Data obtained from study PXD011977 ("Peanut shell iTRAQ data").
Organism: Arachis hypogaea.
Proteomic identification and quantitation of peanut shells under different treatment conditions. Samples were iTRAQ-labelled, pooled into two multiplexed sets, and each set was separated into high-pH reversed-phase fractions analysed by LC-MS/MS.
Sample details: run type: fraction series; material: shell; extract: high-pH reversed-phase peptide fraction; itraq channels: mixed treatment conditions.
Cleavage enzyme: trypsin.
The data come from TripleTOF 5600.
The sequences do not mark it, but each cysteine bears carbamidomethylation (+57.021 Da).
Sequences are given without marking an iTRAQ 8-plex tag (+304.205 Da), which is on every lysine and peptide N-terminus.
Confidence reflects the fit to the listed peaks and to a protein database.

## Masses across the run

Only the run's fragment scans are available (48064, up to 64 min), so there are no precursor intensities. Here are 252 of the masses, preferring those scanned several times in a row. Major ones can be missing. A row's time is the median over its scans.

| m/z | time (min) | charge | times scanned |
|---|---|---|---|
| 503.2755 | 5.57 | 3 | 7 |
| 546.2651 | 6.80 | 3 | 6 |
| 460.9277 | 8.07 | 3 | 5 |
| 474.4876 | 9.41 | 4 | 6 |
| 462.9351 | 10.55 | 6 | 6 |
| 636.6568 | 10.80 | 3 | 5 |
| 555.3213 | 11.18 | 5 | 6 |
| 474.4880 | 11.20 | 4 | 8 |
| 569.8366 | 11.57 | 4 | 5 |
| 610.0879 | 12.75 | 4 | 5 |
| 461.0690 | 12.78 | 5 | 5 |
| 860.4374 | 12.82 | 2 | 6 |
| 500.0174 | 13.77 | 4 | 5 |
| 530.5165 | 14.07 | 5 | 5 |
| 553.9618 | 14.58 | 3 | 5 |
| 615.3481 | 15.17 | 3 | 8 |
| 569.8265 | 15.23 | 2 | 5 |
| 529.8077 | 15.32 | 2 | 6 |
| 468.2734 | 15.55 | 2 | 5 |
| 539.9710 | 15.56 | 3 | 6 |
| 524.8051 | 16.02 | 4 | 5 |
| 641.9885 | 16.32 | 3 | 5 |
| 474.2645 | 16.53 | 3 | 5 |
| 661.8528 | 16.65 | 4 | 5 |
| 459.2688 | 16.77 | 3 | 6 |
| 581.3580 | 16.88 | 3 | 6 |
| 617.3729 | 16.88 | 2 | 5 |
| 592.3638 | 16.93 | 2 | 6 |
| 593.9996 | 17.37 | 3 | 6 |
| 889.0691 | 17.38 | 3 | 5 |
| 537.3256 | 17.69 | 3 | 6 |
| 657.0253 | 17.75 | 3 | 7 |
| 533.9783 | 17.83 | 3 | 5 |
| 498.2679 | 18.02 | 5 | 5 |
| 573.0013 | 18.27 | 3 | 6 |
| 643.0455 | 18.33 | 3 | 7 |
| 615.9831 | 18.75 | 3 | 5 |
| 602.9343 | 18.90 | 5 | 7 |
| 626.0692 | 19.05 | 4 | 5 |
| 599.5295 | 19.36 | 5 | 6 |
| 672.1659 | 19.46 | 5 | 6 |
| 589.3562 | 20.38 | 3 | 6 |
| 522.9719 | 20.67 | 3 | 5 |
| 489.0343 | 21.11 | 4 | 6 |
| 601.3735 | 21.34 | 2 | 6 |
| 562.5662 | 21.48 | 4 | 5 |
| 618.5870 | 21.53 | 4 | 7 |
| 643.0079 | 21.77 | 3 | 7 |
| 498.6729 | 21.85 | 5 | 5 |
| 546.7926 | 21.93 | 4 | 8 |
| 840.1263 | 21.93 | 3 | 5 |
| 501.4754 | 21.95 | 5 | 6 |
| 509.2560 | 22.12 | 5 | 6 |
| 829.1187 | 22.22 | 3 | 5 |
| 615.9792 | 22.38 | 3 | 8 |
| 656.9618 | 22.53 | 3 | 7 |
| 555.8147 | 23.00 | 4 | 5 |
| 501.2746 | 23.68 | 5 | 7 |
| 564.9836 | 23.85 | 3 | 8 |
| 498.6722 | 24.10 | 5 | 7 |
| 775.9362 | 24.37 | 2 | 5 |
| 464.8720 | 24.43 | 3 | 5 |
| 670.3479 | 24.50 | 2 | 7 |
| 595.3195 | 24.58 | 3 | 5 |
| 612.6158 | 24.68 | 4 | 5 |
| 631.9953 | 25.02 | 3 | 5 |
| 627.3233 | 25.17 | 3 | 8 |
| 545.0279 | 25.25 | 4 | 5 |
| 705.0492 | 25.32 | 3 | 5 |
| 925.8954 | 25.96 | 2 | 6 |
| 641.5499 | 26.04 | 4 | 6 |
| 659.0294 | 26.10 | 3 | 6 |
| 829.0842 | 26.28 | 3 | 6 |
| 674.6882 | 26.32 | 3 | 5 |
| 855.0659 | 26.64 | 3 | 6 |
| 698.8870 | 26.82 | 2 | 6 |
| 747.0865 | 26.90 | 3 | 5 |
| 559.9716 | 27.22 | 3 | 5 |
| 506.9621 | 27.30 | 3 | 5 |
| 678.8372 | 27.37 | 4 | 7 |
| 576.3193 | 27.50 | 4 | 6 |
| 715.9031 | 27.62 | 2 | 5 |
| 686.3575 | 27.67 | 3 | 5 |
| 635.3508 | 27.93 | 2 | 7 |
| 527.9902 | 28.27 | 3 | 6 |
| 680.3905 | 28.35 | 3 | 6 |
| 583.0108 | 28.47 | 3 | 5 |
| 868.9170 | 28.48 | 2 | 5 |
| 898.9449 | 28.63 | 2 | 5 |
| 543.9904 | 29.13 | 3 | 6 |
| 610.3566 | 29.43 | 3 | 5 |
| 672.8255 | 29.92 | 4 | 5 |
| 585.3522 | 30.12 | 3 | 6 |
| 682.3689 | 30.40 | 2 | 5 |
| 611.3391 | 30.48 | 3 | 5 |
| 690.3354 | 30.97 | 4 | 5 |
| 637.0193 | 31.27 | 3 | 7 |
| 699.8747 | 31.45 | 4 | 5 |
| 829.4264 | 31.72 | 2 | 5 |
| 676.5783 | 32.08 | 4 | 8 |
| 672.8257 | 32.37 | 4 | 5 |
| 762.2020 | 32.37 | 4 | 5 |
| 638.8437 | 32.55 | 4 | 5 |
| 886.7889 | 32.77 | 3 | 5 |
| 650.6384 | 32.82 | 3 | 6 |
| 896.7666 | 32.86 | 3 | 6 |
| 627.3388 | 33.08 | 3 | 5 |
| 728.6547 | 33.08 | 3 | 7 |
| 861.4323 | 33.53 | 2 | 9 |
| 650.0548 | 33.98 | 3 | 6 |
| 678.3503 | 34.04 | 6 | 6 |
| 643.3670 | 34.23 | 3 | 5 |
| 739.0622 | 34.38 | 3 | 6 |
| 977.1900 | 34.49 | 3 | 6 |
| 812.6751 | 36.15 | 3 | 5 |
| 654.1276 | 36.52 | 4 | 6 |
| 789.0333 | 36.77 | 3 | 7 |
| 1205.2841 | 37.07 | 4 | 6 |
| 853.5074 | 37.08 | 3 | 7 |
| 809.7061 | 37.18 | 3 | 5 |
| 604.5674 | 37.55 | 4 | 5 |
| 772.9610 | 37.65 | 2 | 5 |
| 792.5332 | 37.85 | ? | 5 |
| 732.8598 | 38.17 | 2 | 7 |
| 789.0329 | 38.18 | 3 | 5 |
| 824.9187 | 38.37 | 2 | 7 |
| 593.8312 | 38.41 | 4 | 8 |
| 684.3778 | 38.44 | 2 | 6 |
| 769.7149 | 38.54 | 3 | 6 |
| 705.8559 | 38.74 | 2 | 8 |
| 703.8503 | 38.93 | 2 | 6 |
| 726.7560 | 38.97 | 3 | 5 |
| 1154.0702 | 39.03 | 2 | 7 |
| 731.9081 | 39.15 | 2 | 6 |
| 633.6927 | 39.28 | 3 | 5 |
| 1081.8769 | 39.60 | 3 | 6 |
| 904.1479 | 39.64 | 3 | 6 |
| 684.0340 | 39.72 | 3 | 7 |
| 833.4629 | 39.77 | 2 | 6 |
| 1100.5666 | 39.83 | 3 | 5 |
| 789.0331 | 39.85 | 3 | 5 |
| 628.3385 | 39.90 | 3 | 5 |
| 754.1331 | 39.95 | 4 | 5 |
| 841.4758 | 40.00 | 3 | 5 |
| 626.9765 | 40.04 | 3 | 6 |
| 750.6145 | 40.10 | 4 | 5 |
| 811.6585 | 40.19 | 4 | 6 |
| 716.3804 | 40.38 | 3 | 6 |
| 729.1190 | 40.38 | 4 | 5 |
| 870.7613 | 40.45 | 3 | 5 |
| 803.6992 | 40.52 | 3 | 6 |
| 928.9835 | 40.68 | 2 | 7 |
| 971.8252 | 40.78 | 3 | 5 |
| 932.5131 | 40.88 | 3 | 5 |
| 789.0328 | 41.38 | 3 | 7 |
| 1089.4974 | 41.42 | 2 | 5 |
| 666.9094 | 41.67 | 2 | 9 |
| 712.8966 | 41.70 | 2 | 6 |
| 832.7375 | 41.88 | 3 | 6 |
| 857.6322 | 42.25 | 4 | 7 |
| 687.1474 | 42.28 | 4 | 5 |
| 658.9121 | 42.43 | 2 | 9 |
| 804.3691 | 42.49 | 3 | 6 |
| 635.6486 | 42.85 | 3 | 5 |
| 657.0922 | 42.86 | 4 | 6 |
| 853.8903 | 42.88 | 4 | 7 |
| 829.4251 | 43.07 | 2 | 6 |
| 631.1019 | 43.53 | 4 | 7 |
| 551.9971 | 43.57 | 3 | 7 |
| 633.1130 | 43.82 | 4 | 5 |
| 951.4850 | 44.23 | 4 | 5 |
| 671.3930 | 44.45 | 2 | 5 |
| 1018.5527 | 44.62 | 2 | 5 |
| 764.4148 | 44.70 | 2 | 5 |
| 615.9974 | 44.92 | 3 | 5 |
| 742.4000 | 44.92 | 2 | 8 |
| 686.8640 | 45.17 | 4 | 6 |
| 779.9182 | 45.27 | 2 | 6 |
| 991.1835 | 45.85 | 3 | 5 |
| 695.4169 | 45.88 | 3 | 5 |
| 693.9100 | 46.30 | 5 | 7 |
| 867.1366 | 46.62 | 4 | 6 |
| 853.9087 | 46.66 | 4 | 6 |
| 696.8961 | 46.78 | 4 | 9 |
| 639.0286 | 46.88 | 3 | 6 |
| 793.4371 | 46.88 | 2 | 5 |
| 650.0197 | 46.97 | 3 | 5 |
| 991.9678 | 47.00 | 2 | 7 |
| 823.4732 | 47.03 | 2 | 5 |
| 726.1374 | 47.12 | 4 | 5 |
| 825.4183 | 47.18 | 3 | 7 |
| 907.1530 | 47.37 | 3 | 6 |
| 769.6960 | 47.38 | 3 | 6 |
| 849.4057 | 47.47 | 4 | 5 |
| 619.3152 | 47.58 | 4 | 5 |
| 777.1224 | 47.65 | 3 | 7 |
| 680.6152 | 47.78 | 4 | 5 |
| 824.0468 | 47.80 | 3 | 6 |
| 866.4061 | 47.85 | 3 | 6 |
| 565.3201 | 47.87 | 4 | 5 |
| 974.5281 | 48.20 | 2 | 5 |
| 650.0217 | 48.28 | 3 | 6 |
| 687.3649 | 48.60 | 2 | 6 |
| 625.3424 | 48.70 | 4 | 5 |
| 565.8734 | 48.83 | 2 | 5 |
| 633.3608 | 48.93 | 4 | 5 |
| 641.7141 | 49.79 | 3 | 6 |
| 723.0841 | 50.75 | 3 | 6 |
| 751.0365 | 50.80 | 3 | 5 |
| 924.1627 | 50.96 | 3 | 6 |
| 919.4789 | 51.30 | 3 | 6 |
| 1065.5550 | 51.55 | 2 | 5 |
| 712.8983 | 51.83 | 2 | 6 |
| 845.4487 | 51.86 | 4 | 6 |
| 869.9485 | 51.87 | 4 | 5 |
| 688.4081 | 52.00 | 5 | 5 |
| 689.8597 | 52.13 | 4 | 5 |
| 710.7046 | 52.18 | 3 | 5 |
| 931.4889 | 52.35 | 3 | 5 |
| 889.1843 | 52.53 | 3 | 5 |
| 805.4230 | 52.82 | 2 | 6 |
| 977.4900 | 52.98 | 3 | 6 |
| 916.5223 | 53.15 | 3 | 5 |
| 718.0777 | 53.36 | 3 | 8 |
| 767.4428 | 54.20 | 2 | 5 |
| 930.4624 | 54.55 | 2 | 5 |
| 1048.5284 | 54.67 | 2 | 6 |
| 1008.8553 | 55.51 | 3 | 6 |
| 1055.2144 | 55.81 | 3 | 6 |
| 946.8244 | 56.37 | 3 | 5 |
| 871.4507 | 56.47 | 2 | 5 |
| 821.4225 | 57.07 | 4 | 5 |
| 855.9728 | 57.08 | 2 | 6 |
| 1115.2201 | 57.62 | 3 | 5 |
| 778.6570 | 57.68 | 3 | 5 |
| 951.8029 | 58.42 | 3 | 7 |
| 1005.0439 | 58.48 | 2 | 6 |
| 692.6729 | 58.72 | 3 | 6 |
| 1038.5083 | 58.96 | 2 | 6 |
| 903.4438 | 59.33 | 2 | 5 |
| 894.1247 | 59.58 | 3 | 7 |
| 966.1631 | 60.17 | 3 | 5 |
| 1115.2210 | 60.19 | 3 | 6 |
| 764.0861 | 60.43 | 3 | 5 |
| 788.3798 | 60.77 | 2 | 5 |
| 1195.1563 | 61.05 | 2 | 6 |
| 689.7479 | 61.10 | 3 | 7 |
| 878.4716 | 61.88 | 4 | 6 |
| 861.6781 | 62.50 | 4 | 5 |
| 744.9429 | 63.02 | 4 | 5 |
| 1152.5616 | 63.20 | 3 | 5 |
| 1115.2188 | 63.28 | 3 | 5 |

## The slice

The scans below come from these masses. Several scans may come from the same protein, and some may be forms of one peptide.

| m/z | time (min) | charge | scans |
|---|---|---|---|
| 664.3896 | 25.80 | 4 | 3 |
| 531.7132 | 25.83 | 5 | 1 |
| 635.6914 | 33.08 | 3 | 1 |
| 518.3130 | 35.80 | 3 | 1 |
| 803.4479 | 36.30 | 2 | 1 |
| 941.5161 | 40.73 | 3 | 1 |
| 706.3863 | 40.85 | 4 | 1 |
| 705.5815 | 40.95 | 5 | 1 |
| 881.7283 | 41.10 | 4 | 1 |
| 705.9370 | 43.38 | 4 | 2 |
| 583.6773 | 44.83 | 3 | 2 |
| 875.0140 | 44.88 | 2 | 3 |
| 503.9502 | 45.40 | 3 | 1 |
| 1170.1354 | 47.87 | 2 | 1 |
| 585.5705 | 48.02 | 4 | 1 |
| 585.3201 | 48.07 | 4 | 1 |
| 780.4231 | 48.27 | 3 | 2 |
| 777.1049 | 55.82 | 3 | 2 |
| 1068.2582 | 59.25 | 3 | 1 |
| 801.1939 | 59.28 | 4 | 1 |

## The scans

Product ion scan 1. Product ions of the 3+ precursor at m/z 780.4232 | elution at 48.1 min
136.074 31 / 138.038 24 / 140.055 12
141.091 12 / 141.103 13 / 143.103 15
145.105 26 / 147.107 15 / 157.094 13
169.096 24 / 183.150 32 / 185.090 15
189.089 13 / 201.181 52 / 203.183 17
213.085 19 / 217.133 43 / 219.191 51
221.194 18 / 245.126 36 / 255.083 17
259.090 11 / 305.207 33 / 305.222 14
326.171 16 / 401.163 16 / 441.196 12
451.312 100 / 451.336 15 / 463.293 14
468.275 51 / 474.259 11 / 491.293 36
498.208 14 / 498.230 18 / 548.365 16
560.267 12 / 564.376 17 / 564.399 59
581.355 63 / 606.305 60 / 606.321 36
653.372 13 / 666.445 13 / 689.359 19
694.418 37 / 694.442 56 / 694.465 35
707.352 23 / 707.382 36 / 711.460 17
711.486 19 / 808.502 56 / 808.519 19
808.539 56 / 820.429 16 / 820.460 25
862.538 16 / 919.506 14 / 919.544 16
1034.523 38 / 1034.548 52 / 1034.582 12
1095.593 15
Marked peaks: 451.312 [y1], 564.399 [y2], 711.460 [y3], 808.519 [y4], 1095.593 [y7], 653.372 [y9++], 491.293 [b1], 606.321 [b2], 820.460 [b4], 919.506 [b5], 1034.548 [b6], 694.442 [y3-NH3], 689.359 [b3-H2O], 463.293 [a1], 326.171 [internal DPL], 401.163 [internal LN[+0.9840]GD], 441.196 [internal DPLN[+0.9840]]
Suggested sequence: WN[+0.9840]TIVDPLN[+0.9840]GDPFIK
Est. probability: 99%
Close rivals: none found
From: Aldehyde dehydrogenase domain-containing protein (Ahy_B01g056972, A0A445B037)

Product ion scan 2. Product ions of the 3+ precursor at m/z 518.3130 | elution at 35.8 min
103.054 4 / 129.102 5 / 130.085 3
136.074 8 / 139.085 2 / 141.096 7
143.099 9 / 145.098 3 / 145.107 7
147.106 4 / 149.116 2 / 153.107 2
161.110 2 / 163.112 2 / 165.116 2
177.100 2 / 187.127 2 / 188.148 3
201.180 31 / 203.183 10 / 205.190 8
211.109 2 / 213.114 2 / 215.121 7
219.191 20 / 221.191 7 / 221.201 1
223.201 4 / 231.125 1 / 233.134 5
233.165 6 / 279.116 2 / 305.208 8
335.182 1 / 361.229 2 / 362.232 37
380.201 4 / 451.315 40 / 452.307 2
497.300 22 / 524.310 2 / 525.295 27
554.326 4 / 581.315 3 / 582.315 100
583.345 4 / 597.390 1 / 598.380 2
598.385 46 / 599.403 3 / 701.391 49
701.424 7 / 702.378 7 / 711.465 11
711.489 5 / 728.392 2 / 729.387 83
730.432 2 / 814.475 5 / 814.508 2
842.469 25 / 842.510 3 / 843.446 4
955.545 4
Marked peaks: 451.315 [y1], 598.385 [y2], 711.465 [y3], 362.232 [b1], 525.295 [b2], 582.315 [b3], 729.387 [b4], 842.469 [b5], 955.545 [b6], 497.300 [a2], 554.326 [a3], 701.391 [a4], 814.475 [a5], 136.074 [imm. Y], 305.208 [cleaved tag]
Suggested sequence: GYGFILFK
Est. probability: 99%
Close rivals: none found
From: RRM domain-containing protein (Ahy_B06g083775, A0A444YQM0)

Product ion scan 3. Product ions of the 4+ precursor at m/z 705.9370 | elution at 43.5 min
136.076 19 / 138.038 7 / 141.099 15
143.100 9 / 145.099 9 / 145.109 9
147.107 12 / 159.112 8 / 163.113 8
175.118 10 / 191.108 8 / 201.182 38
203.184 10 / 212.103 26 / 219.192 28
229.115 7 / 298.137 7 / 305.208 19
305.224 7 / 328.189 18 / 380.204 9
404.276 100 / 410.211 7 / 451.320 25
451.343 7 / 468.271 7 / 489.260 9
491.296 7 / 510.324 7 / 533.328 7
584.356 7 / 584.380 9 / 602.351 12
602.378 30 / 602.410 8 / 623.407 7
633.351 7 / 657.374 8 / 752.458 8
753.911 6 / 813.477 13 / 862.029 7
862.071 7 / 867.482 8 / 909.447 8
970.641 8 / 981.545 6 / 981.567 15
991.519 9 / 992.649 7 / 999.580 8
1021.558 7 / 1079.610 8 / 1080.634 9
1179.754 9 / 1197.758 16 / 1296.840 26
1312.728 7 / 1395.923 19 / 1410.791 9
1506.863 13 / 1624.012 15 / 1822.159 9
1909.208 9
Marked peaks: 451.320 [y1], 970.641 [y3], 1197.758 [y5], 1296.840 [y6], 1395.923 [y7], 1624.012 [y9], 1822.159 [y11], 1909.208 [y12], 404.276 [b1], 602.378 [b3], 813.477 [b5], 999.580 [b7], 1312.728 [b10], 1179.754 [y5-H2O], 584.380 [b3-H2O], 981.567 [b7-H2O], 1080.634 [b8-H2O], 1506.863 [b12-H2O], 212.103 [internal PN], 229.115 [internal DL]
Suggested sequence: VPTPNVSVVDLVVQVSKK
Est. probability: 99%
Close rivals: none found
From: Glyceraldehyde-3-phosphate dehydrogenase (F8UX79)

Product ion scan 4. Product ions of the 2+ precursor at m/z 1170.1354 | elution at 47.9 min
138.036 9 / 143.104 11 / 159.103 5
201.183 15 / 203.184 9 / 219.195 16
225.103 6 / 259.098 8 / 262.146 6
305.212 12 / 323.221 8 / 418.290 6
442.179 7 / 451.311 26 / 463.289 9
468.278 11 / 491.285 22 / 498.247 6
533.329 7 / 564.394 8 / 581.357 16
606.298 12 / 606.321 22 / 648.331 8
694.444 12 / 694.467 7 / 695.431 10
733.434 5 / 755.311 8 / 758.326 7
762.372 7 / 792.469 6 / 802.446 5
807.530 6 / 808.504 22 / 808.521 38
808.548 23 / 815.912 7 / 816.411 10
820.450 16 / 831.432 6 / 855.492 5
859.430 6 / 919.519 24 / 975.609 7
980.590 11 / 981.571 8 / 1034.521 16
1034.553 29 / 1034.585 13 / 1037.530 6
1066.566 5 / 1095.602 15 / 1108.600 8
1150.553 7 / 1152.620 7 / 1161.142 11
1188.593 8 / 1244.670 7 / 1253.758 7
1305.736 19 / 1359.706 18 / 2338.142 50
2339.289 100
The same neutral mass as scan 1, in a different charge state and at about the same time. Shared peaks include scan 1's b2, b4, b5, b6, y1, y2, y4 and y7.
Marked peaks: 451.311 [y1], 564.394 [y2], 808.521 [y4], 980.590 [y6], 1095.602 [y7], 1305.736 [y9], 491.285 [b1], 606.321 [b2], 820.450 [b4], 919.519 [b5], 1034.553 [b6], 1244.670 [b8], 1359.706 [b9], 694.444 [y3-NH3], 802.446 [b4-H2O], 463.289 [a1], 1161.142 [precursor-H2O++], 305.212 [cleaved tag]
Suggested sequence: WN[+0.9840]TIVDPLN[+0.9840]GDPFIK
Est. probability: 99%
Close rivals: none found
From: Aldehyde dehydrogenase domain-containing protein (Ahy_B01g056972, A0A445B037)

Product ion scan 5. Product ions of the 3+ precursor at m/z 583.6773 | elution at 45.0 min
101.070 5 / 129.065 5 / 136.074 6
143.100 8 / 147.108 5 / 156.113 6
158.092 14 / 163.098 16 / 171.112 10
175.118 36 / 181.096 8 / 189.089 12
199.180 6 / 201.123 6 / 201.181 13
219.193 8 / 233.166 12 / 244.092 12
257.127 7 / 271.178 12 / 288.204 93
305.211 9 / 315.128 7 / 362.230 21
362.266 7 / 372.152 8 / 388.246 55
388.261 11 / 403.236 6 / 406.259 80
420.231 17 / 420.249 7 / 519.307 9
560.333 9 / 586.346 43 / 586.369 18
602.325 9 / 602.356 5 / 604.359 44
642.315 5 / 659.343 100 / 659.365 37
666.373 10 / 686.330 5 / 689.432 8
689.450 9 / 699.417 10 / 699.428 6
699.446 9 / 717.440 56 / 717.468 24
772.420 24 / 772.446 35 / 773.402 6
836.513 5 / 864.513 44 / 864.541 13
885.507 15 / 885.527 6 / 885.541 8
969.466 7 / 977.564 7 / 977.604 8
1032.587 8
Marked peaks: 175.118 [y1], 288.204 [y2], 403.236 [y3], 602.325 [y5], 659.343 [y6], 772.420 [y7], 885.507 [y8], 1032.587 [y9], 406.259 [b1], 604.359 [b3], 717.440 [b4], 864.513 [b5], 977.604 [b6], 158.092 [y1-NH3], 271.178 [y2-NH3], 642.315 [y6-NH3], 586.346 [b3-H2O], 699.428 [b4-H2O], 689.450 [a4], 836.513 [a5], 129.065 [internal GA], 171.112 [internal LG], 244.092 [internal QD], 315.128 [internal AQD], 372.152 [internal GAQD], 101.070 [imm. Q], 305.211 [cleaved tag]
Suggested sequence: TPTLFLLGAQDLR
Est. probability: 99%
Close rivals: none found
From: acylaminoacyl-peptidase (Ahy_B02g060597, A0A445AJ02)

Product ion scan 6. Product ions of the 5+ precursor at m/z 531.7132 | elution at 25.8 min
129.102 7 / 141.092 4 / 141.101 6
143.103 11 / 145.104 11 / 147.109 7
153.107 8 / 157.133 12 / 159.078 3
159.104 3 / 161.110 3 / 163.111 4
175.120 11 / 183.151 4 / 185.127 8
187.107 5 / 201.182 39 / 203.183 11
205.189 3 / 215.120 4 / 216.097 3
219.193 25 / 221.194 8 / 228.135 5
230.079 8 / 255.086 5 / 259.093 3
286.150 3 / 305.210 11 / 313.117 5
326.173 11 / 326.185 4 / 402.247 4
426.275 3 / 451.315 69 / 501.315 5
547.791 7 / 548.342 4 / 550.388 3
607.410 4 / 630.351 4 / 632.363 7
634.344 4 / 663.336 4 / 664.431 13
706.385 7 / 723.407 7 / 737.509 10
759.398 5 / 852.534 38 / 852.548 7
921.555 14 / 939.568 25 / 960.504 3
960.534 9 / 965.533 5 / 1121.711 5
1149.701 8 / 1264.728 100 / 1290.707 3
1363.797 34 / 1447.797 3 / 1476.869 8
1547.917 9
Marked peaks: 451.315 [y1], 550.388 [y2], 607.410 [y3], 664.431 [y4], 737.509 [b1], 852.534 [b2], 939.568 [b3], 1149.701 [b5], 1264.728 [b6], 1363.797 [b7], 1476.869 [b8], 1547.917 [b9], 921.555 [b3-H2O], 1121.711 [a5], 157.133 [internal IA-CO], 185.127 [internal IA], 216.097 [internal TGG], 228.135 [internal IN], 305.210 [cleaved tag]
Suggested sequence: KDSPLDVIAINDTGGVK
Est. probability: 99%
Close rivals: none found
From: Glyceraldehyde-3-phosphate dehydrogenase (F8UX79)

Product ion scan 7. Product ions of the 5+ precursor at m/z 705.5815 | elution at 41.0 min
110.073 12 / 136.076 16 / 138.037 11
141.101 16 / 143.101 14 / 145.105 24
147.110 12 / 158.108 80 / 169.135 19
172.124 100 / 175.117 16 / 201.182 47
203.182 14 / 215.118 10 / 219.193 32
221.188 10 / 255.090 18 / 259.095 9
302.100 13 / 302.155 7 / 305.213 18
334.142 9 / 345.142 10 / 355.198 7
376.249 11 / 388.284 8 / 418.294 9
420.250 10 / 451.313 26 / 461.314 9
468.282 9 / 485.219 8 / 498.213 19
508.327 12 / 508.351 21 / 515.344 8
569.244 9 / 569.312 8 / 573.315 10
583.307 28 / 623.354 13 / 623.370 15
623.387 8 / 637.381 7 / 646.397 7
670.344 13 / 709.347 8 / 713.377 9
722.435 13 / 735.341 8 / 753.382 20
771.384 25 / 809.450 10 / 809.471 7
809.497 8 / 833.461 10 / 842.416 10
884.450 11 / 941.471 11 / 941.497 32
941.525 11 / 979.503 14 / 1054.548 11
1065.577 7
Marked peaks: 451.313 [y1], 508.351 [y2], 623.370 [y3], 722.435 [y4], 809.471 [y5], 468.282 [b1], 583.307 [b2], 670.344 [b3], 771.384 [b4], 884.450 [b5], 941.497 [b6], 753.382 [b4-H2O], 302.100 [internal DAD], 334.142 [internal FDA], 136.076 [imm. Y], 305.213 [cleaved tag]
Suggested sequence: YDSTLGIFDADVKPVGEDAISVDGK
Est. probability: 90%
Close rivals: none found
From: Glyceraldehyde-3-phosphate dehydrogenase (F8UX79)

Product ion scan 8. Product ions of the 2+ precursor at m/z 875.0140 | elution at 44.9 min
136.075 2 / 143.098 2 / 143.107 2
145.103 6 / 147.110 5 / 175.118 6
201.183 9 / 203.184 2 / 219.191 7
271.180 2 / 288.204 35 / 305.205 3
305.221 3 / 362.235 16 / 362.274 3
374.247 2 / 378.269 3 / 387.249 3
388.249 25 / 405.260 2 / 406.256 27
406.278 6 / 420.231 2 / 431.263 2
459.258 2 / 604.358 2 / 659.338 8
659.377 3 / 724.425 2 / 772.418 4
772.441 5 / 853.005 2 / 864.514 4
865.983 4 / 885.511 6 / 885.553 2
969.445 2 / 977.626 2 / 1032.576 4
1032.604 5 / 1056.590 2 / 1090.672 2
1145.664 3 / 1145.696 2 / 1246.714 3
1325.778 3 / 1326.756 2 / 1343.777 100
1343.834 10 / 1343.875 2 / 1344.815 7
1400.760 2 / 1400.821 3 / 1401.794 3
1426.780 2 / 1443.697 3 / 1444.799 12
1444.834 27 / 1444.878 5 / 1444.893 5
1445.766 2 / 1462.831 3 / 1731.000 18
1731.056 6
The same neutral mass as scan 5, at another charge and at about the same time. Shared peaks include scan 5's b1, b3, b5, y1, y2, y6, y8 and y9.
Marked peaks: 175.118 [y1], 288.204 [y2], 659.338 [y6], 772.441 [y7], 885.511 [y8], 1032.576 [y9], 1145.664 [y10], 1246.714 [y11], 1343.777 [y12], 406.256 [b1], 604.358 [b3], 864.514 [b5], 1090.672 [b7], 271.180 [y2-NH3], 1325.778 [y12-H2O], 1326.756 [y12-NH3], 1444.799 [b11-NH3], 378.269 [a1], 431.263 [internal FLLG], 459.258 [internal PTLF]
Suggested sequence: TPTLFLLGAQDLR
Est. probability: 99%
Close rivals: none found
From: acylaminoacyl-peptidase (Ahy_B02g060597, A0A445AJ02)

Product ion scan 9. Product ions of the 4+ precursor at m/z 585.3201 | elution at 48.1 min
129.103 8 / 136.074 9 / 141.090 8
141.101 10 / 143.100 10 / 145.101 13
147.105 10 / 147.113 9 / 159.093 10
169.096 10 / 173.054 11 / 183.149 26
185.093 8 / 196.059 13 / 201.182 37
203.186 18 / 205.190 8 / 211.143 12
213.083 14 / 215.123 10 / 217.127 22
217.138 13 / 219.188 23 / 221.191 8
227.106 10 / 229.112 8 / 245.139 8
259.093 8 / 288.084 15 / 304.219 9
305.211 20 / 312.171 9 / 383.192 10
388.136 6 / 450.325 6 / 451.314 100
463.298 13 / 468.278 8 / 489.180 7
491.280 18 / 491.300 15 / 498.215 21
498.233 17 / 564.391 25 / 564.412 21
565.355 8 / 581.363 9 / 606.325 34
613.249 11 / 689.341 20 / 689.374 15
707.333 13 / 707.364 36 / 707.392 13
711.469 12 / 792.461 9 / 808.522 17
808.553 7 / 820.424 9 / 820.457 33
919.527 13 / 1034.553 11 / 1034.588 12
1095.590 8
Compared with scan 1, this peptide measures about 1.00 Da lighter. Recurring here: scan 1's b2, b4, b5, b6, y1, y2, y3 and y4.
Marked peaks: 451.314 [y1], 564.412 [y2], 711.469 [y3], 808.522 [y4], 491.300 [b1], 606.325 [b2], 707.364 [b3], 820.457 [b4], 919.527 [b5], 1034.553 [b6], 689.374 [b3-H2O], 463.298 [a1], 792.461 [a4], 159.093 [imm. W]
Suggested sequence: WN[+0.9840]TIVDPLNGDPFIK
Est. probability: 90%
Close rivals: none found
From: Aldehyde dehydrogenase domain-containing protein (Ahy_B01g056972, A0A445B037)

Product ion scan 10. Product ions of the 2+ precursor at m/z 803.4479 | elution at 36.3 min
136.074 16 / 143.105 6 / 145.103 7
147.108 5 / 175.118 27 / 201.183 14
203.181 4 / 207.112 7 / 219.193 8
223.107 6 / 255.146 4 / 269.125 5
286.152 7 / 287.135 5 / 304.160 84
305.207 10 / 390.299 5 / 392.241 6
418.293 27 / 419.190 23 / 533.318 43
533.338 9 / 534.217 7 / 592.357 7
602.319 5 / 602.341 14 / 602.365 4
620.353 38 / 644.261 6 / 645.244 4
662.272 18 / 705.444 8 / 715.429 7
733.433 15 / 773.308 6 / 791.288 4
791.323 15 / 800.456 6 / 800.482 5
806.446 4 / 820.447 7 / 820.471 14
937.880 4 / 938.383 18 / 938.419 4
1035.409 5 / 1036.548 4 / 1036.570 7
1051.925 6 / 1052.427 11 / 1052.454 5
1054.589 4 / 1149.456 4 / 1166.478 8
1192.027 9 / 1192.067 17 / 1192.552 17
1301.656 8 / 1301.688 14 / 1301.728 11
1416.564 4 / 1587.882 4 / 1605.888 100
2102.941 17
Marked peaks: 175.118 [y1], 800.456 [y7], 392.241 [b1], 806.446 [b4], 255.146 [y2-NH3], 1605.888 [precursor]
Suggested sequence: SWLDVLSQTPR
Est. probability: 60%
Close rivals: LVWNWQGLER via the M+1 peak (confidence 5%); anything else (confidence 35%)
From: Nicalin (Ahy_B03g068667, A0A445AAF9), if the peptide is right

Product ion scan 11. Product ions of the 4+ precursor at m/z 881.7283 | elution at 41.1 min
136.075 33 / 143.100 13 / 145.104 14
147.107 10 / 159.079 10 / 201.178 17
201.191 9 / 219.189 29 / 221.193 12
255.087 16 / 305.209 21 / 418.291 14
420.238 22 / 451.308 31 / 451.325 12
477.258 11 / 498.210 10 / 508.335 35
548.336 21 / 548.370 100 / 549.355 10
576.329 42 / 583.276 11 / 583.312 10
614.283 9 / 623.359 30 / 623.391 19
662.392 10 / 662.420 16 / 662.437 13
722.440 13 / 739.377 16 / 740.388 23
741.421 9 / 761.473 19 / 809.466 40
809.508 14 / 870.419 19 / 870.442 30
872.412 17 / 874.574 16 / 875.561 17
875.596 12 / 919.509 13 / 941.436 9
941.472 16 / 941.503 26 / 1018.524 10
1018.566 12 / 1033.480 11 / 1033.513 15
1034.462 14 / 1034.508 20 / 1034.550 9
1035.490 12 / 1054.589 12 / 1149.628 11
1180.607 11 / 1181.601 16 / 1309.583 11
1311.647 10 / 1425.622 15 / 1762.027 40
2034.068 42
The same neutral mass as scan 7, in a different charge state and at about the same time. The peaks in common include scan 7's b2, b6, y3, y4 and y5.
Marked peaks: 451.325 [y1], 508.335 [y2], 623.359 [y3], 722.440 [y4], 809.466 [y5], 583.312 [b2], 941.503 [b6], 1054.589 [b7], 2034.068 [b13], 136.075 [imm. Y]
Suggested sequence: YDSTLGIFDADVKPVGEDAISVDGK
Est. probability: 90%
Close rivals: none found
From: Glyceraldehyde-3-phosphate dehydrogenase (F8UX79)
Looks chimeric with: DGVYMYFEDNAGVIVNPK (3+, m/z 880.45): 576.329 [b3], 662.420 [y3], 870.442 [b5], 874.574 [y5]

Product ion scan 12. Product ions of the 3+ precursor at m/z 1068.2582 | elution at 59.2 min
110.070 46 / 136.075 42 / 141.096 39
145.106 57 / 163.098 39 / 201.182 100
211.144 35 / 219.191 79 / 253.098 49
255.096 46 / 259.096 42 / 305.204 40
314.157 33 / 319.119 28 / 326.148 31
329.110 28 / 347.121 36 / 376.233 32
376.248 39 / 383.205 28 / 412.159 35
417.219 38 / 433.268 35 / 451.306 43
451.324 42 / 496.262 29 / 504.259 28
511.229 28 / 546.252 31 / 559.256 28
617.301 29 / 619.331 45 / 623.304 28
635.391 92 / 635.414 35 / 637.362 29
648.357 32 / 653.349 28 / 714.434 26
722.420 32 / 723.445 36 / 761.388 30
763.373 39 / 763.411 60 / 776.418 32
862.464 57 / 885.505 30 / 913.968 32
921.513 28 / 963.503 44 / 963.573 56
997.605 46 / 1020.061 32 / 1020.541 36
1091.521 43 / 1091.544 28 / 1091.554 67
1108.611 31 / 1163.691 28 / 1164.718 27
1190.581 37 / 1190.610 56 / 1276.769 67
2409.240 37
Marked peaks: 451.324 [y1], 635.414 [y3], 963.573 [y7], 1163.691 [y9], 1276.769 [y10], 376.248 [b1], 433.268 [b2], 648.357 [b4], 862.464 [b6], 1091.521 [b8], 1190.610 [b9], 913.968 [b15++], 963.503 [b16++], 110.070 [imm. H]
Suggested sequence: AGSQDVNDVLTAVDHVISLGLASPSK via the M+1 peak
Est. probability: 90%
Close rivals: none found
From: acylaminoacyl-peptidase (Ahy_B02g060597, A0A445AJ02)

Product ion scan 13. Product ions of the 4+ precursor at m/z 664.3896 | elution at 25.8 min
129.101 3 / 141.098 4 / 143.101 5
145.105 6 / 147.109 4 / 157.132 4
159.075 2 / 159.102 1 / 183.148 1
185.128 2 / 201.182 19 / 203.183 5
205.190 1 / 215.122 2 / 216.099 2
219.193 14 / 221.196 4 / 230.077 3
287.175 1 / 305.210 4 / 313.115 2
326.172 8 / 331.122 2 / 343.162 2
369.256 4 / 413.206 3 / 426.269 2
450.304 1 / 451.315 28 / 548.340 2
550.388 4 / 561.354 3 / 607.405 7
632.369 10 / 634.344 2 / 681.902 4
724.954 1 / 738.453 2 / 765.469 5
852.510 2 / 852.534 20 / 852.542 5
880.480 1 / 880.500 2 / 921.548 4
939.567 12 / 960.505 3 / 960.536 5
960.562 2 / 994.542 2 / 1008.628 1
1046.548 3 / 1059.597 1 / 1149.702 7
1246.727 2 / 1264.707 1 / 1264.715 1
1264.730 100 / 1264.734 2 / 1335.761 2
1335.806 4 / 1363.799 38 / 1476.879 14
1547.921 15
The same neutral mass as scan 6, at another charge and at about the same time. Recurring here: scan 6's b5, b6, b7, b8, b9, y1, y2 and y3.
Marked peaks: 451.315 [y1], 550.388 [y2], 607.405 [y3], 765.469 [y5], 880.500 [y6], 994.542 [y7], 369.256 [b1++], 852.542 [b2], 939.567 [b3], 1149.702 [b5], 1264.734 [b6], 1363.799 [b7], 1476.879 [b8], 1547.921 [b9], 921.548 [b3-H2O], 1246.727 [b6-H2O], 1335.806 [a7], 216.099 [internal TGG], 313.115 [internal NDT-H2O], 326.172 [internal PLD], 331.122 [internal NDT], 343.162 [internal IND], 305.210 [cleaved tag]
Suggested sequence: KDSPLDVIAINDTGGVK
Est. probability: 99%
Close rivals: none found
From: Glyceraldehyde-3-phosphate dehydrogenase (F8UX79)

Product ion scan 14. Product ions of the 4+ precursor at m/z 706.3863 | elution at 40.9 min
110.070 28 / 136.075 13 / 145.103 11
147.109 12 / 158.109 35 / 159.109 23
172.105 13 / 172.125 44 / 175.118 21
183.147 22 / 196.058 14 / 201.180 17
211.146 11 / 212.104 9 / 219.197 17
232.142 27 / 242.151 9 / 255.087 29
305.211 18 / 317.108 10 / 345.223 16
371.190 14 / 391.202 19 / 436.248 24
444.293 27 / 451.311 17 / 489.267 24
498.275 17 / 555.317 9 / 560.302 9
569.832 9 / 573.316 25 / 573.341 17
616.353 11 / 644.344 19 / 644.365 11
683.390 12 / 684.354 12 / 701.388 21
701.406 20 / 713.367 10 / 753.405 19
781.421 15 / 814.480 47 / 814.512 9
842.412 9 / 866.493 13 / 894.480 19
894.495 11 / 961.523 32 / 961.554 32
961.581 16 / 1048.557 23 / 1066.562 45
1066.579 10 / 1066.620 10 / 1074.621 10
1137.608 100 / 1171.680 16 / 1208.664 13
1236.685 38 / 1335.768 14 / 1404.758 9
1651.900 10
Marked peaks: 175.118 [y1], 232.142 [y2], 345.223 [y3], 444.293 [y4], 573.341 [y5], 701.388 [y6], 814.480 [y7], 961.554 [y8], 1074.621 [y9], 1171.680 [y10], 436.248 [b1], 573.316 [b2], 644.344 [b3], 781.421 [b4], 391.202 [b4++], 894.495 [b5], 498.275 [b6++], 1066.579 [b7], 1137.608 [b8], 1236.685 [b9], 1335.768 [b10], 555.317 [y5-H2O], 683.390 [y6-H2O], 684.354 [y6-NH3], 489.267 [b6-H2O++], 1048.557 [b7-H2O], 560.302 [b8-H2O++], 1404.758 [b11-H2O], 616.353 [a3], 866.493 [a5], 211.146 [internal PL], 242.151 [internal LQ], 317.108 [internal SND], 110.070 [imm. H], 305.211 [cleaved tag]
Suggested sequence: MHAHLTAAVVSNDPLFLQEVIGR
Est. probability: 99%
Close rivals: none found
From: Aldehyde dehydrogenase domain-containing protein (Ahy_B01g056972, A0A445B037)

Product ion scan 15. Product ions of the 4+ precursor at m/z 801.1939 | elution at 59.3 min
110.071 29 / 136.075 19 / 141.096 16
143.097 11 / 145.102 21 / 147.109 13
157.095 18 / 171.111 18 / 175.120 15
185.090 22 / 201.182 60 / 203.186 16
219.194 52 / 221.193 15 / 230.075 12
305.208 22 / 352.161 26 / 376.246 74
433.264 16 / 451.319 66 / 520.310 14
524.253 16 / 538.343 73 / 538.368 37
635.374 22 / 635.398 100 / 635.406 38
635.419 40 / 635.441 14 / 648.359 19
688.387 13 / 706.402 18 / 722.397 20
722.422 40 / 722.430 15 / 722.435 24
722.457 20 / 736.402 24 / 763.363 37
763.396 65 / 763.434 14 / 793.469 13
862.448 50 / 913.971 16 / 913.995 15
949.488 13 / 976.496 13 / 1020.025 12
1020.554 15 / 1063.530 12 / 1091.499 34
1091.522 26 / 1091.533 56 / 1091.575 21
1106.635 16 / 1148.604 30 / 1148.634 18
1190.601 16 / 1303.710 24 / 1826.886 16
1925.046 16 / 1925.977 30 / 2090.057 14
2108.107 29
Marked peaks: 451.319 [y1], 538.343 [y2], 635.406 [y3], 722.435 [y4], 793.469 [y5], 376.246 [b1], 433.264 [b2], 520.310 [b3], 648.359 [b4], 763.396 [b5], 862.448 [b6], 976.496 [b7], 1091.522 [b8], 1190.601 [b9], 1826.886 [b15], 913.971 [b15++], 1925.977 [b16], 1020.025 [b17++], 1148.604 [b20++], 2108.107 [b18-H2O], 1063.530 [a8], 352.161 [internal VDH], 110.071 [imm. H]
Suggested sequence: AGSQDVNDVLTAVDHVISLGLASPSK
Est. probability: 99%
Close rivals: none found
From: acylaminoacyl-peptidase (Ahy_B02g060597, A0A445AJ02)

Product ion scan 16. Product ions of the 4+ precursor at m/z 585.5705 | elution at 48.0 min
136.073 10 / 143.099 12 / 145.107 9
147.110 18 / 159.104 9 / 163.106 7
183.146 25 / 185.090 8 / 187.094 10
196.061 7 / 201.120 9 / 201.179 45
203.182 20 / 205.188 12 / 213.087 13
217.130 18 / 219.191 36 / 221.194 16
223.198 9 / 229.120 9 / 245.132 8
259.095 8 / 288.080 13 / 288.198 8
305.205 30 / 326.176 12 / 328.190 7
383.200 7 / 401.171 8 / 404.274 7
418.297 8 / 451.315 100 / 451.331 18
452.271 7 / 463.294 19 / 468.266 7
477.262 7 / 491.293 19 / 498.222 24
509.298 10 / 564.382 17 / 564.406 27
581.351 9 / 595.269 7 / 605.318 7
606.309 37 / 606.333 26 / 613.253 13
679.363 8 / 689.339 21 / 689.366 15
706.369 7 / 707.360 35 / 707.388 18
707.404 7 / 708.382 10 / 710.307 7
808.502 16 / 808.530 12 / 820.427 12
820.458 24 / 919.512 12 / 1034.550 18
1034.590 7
The same neutral mass as scan 4, at another charge and at about the same time. The peaks in common include that scan's b1, b2, b4, b5, b6, y1, y2 and y4.
Marked peaks: 451.315 [y1], 564.406 [y2], 808.530 [y4], 491.293 [b1], 606.309 [b2], 707.360 [b3], 820.458 [b4], 919.512 [b5], 1034.550 [b6], 689.366 [b3-H2O], 463.294 [a1], 679.363 [a3], 328.190 [internal IVD], 498.222 [internal PLN[+0.9840]GD], 595.269 [internal PLN[+0.9840]GDP]
Suggested sequence: WN[+0.9840]TIVDPLN[+0.9840]GDPFIK
Est. probability: 90%
Close rivals: WN[+0.9840]TIVDPLNGDPFIK via the M+1 peak (confidence 5%)
From: Aldehyde dehydrogenase domain-containing protein (Ahy_B01g056972, A0A445B037)

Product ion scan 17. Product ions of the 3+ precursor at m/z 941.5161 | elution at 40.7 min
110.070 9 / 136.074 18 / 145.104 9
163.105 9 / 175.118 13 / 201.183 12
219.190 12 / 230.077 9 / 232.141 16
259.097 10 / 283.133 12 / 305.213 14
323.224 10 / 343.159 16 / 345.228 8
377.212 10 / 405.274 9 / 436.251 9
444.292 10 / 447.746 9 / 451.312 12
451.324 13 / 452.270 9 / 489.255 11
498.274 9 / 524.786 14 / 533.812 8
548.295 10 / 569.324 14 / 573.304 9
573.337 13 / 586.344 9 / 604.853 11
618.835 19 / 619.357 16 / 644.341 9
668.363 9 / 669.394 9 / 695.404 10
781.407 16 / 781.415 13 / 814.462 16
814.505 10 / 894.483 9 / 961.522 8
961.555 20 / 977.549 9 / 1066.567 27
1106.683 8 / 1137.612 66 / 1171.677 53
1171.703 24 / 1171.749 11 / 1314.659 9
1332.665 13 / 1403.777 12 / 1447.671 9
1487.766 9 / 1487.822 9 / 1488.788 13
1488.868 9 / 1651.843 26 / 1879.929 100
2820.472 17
The same neutral mass as scan 14, in a different charge state and at about the same time. Recurring here: scan 14's y1, y2, y3, y4, y5, y7, y8 and y10.
Marked peaks: 175.118 [y1], 232.141 [y2], 345.228 [y3], 444.292 [y4], 573.337 [y5], 814.462 [y7], 961.555 [y8], 1171.677 [y10], 586.344 [y10++], 1487.766 [y13], 436.251 [b1], 573.304 [b2], 644.341 [b3], 781.407 [b4], 894.483 [b5], 447.746 [b5++], 498.274 [b6++], 1066.567 [b7], 1137.612 [b8], 618.835 [b9++], 668.363 [b10++], 1651.843 [b13], 977.549 [b6-H2O], 524.786 [b7-H2O++], 230.077 [internal ND], 110.070 [imm. H], 305.213 [cleaved tag]
Suggested sequence: MHAHLTAAVVSNDPLFLQEVIGR
Est. probability: 99%
Close rivals: none found
From: Aldehyde dehydrogenase domain-containing protein (Ahy_B01g056972, A0A445B037)

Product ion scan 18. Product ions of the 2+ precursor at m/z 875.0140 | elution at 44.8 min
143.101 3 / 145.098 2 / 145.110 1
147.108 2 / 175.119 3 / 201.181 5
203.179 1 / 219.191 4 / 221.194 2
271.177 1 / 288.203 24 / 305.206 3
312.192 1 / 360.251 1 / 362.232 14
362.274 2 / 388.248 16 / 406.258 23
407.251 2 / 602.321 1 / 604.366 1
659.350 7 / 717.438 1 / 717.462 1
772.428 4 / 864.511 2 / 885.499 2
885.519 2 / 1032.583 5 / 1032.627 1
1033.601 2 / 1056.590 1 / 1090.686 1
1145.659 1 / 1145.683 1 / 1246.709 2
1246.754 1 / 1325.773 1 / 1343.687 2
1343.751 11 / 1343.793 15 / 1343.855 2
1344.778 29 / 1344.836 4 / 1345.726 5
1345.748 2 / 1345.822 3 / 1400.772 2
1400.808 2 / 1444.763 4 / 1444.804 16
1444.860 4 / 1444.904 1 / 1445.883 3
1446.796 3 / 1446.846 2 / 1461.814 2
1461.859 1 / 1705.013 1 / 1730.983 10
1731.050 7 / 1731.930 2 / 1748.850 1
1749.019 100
The same precursor as scan 8 and at about the same time. Recurring here: that scan's y2, y6, y7, y8, y9, y10, y11 and y12.
Marked peaks: 175.119 [y1], 288.203 [y2], 602.321 [y5], 659.350 [y6], 772.428 [y7], 885.519 [y8], 1032.583 [y9], 1145.659 [y10], 1246.709 [y11], 1343.751 [y12], 406.258 [b1], 604.366 [b3], 717.438 [b4], 864.511 [b5], 1090.686 [b7], 1461.814 [b11], 271.177 [y2-NH3], 1325.773 [y12-H2O], 1444.804 [b11-NH3], 1749.019 [precursor], 312.192 [internal PTL]
Suggested sequence: TPTLFLLGAQDLR
Est. probability: 99%
Close rivals: none found
From: acylaminoacyl-peptidase (Ahy_B02g060597, A0A445AJ02)

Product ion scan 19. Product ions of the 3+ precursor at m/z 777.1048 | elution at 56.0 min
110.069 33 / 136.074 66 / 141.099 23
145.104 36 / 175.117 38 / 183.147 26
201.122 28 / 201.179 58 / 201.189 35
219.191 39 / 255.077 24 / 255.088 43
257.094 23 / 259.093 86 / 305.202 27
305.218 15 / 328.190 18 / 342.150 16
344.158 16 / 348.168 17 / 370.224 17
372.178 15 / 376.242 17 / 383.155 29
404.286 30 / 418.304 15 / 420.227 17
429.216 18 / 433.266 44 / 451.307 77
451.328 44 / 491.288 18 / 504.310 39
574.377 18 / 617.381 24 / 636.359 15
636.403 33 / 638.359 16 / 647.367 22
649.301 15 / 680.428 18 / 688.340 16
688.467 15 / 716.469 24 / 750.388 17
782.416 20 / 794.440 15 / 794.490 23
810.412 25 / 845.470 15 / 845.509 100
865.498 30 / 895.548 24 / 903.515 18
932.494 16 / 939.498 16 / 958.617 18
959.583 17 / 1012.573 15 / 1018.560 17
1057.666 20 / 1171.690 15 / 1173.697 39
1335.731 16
Marked peaks: 451.328 [y1], 636.403 [y3], 433.266 [b1], 504.310 [b2], 617.381 [b3], 716.469 [b4], 845.509 [b5], 1057.666 [b7], 1335.731 [b9], 688.467 [a4], 328.190 [internal LVD], 344.158 [internal SANA], 136.074 [imm. Y]
Suggested sequence: QALVELVDYVTSANAK
Est. probability: 99%
Close rivals: none found
From: Serine/threonine protein phosphatase 2A regulatory subunit (Ahy_A10g050527, A0A444X069)

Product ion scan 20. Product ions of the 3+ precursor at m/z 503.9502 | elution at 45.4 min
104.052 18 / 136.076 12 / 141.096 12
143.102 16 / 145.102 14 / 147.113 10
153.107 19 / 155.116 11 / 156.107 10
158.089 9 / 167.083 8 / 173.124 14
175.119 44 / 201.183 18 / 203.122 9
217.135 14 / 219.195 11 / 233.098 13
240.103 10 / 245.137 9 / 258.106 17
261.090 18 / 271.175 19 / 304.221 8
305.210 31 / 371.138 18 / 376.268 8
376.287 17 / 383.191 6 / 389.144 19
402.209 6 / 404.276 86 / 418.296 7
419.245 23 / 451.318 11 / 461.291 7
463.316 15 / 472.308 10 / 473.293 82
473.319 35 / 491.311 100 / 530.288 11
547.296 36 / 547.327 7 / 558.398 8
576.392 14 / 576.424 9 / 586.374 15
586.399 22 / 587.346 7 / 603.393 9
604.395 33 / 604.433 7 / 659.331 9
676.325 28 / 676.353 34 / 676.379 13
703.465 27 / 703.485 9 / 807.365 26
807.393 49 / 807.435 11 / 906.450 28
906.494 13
Marked peaks: 175.119 [y1], 419.245 [y3], 547.296 [y4], 676.353 [y5], 807.393 [y6], 906.450 [y7], 404.276 [b1], 491.311 [b2], 604.395 [b3], 703.465 [b4], 271.175 [y2-NH3], 659.331 [y5-NH3], 473.293 [b2-H2O], 376.287 [a1], 463.316 [a2], 576.392 [a3], 258.106 [internal EQ], 261.090 [internal ME], 104.052 [imm. M], 305.210 [cleaved tag]
Suggested sequence: VSIVMEQMLR
Est. probability: 99%
Close rivals: none found
From: Aldehyde dehydrogenase domain-containing protein (Ahy_B01g056972, A0A445B037)

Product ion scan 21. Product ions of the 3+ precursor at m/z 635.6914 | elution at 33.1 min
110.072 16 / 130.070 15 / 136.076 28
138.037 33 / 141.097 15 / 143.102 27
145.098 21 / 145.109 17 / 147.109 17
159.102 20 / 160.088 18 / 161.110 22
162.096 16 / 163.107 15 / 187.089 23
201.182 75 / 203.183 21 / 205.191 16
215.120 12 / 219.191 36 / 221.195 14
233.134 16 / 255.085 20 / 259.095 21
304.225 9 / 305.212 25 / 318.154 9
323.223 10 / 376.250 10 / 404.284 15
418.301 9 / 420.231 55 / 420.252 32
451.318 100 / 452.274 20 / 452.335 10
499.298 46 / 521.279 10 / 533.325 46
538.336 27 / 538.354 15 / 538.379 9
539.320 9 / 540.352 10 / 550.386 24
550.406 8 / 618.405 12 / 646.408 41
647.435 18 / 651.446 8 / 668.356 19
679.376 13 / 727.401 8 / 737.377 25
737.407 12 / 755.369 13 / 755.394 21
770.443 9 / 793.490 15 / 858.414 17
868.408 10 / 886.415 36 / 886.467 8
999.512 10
Marked peaks: 451.318 [y1], 550.386 [y2], 727.401 [y10++], 452.274 [b1], 539.320 [b2], 668.356 [b3], 755.394 [b4], 886.415 [b5], 999.512 [b6], 737.377 [b4-H2O], 868.408 [b5-H2O], 305.212 [cleaved tag]
Suggested sequence: FSESMIQEVVK
Est. probability: 99%
Close rivals: none found
From: Serine/threonine protein phosphatase 2A regulatory subunit (Ahy_A10g050527, A0A444X069)

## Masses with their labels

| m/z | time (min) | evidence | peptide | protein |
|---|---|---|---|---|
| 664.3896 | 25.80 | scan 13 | KDSPLDVIAINDTGGVK | Glyceraldehyde-3-phosphate dehydrogenase (F8UX79) |
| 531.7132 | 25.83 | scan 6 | KDSPLDVIAINDTGGVK | Glyceraldehyde-3-phosphate dehydrogenase (F8UX79) |
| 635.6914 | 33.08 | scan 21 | FSESMIQEVVK | Serine/threonine protein phosphatase 2A regulatory subunit (A0A444X069) |
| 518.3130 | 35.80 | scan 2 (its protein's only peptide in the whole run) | GYGFILFK | RRM domain-containing protein (A0A444YQM0) (rests on one peptide) |
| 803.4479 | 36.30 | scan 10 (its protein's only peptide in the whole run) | SWLDVLSQTPR (uncertain) | Nicalin (A0A445AAF9), if the peptide is right (rests on one peptide) |
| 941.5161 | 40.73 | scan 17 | MHAHLTAAVVSNDPLFLQEVIGR | Aldehyde dehydrogenase domain-containing protein (A0A445B037) |
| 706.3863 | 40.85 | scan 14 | MHAHLTAAVVSNDPLFLQEVIGR | Aldehyde dehydrogenase domain-containing protein (A0A445B037) |
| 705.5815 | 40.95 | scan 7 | YDSTLGIFDADVKPVGEDAISVDGK | Glyceraldehyde-3-phosphate dehydrogenase (F8UX79) |
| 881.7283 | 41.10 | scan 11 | YDSTLGIFDADVKPVGEDAISVDGK | Glyceraldehyde-3-phosphate dehydrogenase (F8UX79) |
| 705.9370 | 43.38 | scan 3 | VPTPNVSVVDLVVQVSKK | Glyceraldehyde-3-phosphate dehydrogenase (F8UX79) |
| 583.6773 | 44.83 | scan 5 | TPTLFLLGAQDLR | acylaminoacyl-peptidase (A0A445AJ02) |
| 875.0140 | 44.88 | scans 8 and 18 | TPTLFLLGAQDLR | acylaminoacyl-peptidase (A0A445AJ02) |
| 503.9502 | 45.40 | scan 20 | VSIVMEQMLR | Aldehyde dehydrogenase domain-containing protein (A0A445B037) |
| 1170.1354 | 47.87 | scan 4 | WN[+0.9840]TIVDPLN[+0.9840]GDPFIK | Aldehyde dehydrogenase domain-containing protein (A0A445B037) |
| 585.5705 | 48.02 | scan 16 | WN[+0.9840]TIVDPLN[+0.9840]GDPFIK | Aldehyde dehydrogenase domain-containing protein (A0A445B037) |
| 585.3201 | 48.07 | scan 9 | WN[+0.9840]TIVDPLNGDPFIK | Aldehyde dehydrogenase domain-containing protein (A0A445B037) |
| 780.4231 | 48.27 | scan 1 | WN[+0.9840]TIVDPLN[+0.9840]GDPFIK | Aldehyde dehydrogenase domain-containing protein (A0A445B037) |
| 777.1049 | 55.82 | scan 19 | QALVELVDYVTSANAK | Serine/threonine protein phosphatase 2A regulatory subunit (A0A444X069) |
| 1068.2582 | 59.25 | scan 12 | AGSQDVNDVLTAVDHVISLGLASPSK via the M+1 peak | acylaminoacyl-peptidase (A0A445AJ02) |
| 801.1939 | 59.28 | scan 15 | AGSQDVNDVLTAVDHVISLGLASPSK | acylaminoacyl-peptidase (A0A445AJ02) |

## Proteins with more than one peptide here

- Scans 1, 4, 9, 14, 16, 17 and 20: 3 peptides of Aldehyde dehydrogenase domain-containing protein (Ahy_B01g056972, A0A445B037). These scans cover residues 64-78, 232-241 and 463-485 of its 552 residues.
- Scans 3, 6, 7, 11 and 13: 3 peptides of Glyceraldehyde-3-phosphate dehydrogenase (F8UX79). These scans cover residues 93-109, 117-141 and 304-321 of its 405 residues.
- Scans 5, 8, 12, 15 and 18: 2 peptides of acylaminoacyl-peptidase (Ahy_B02g060597, A0A445AJ02). These scans cover residues 593-618 and 706-718 of its 772 residues.
- Scans 19 and 21: 2 peptides of Serine/threonine protein phosphatase 2A regulatory subunit (Ahy_A10g050527, A0A444X069). These scans cover residues 139-165 of its 528 residues.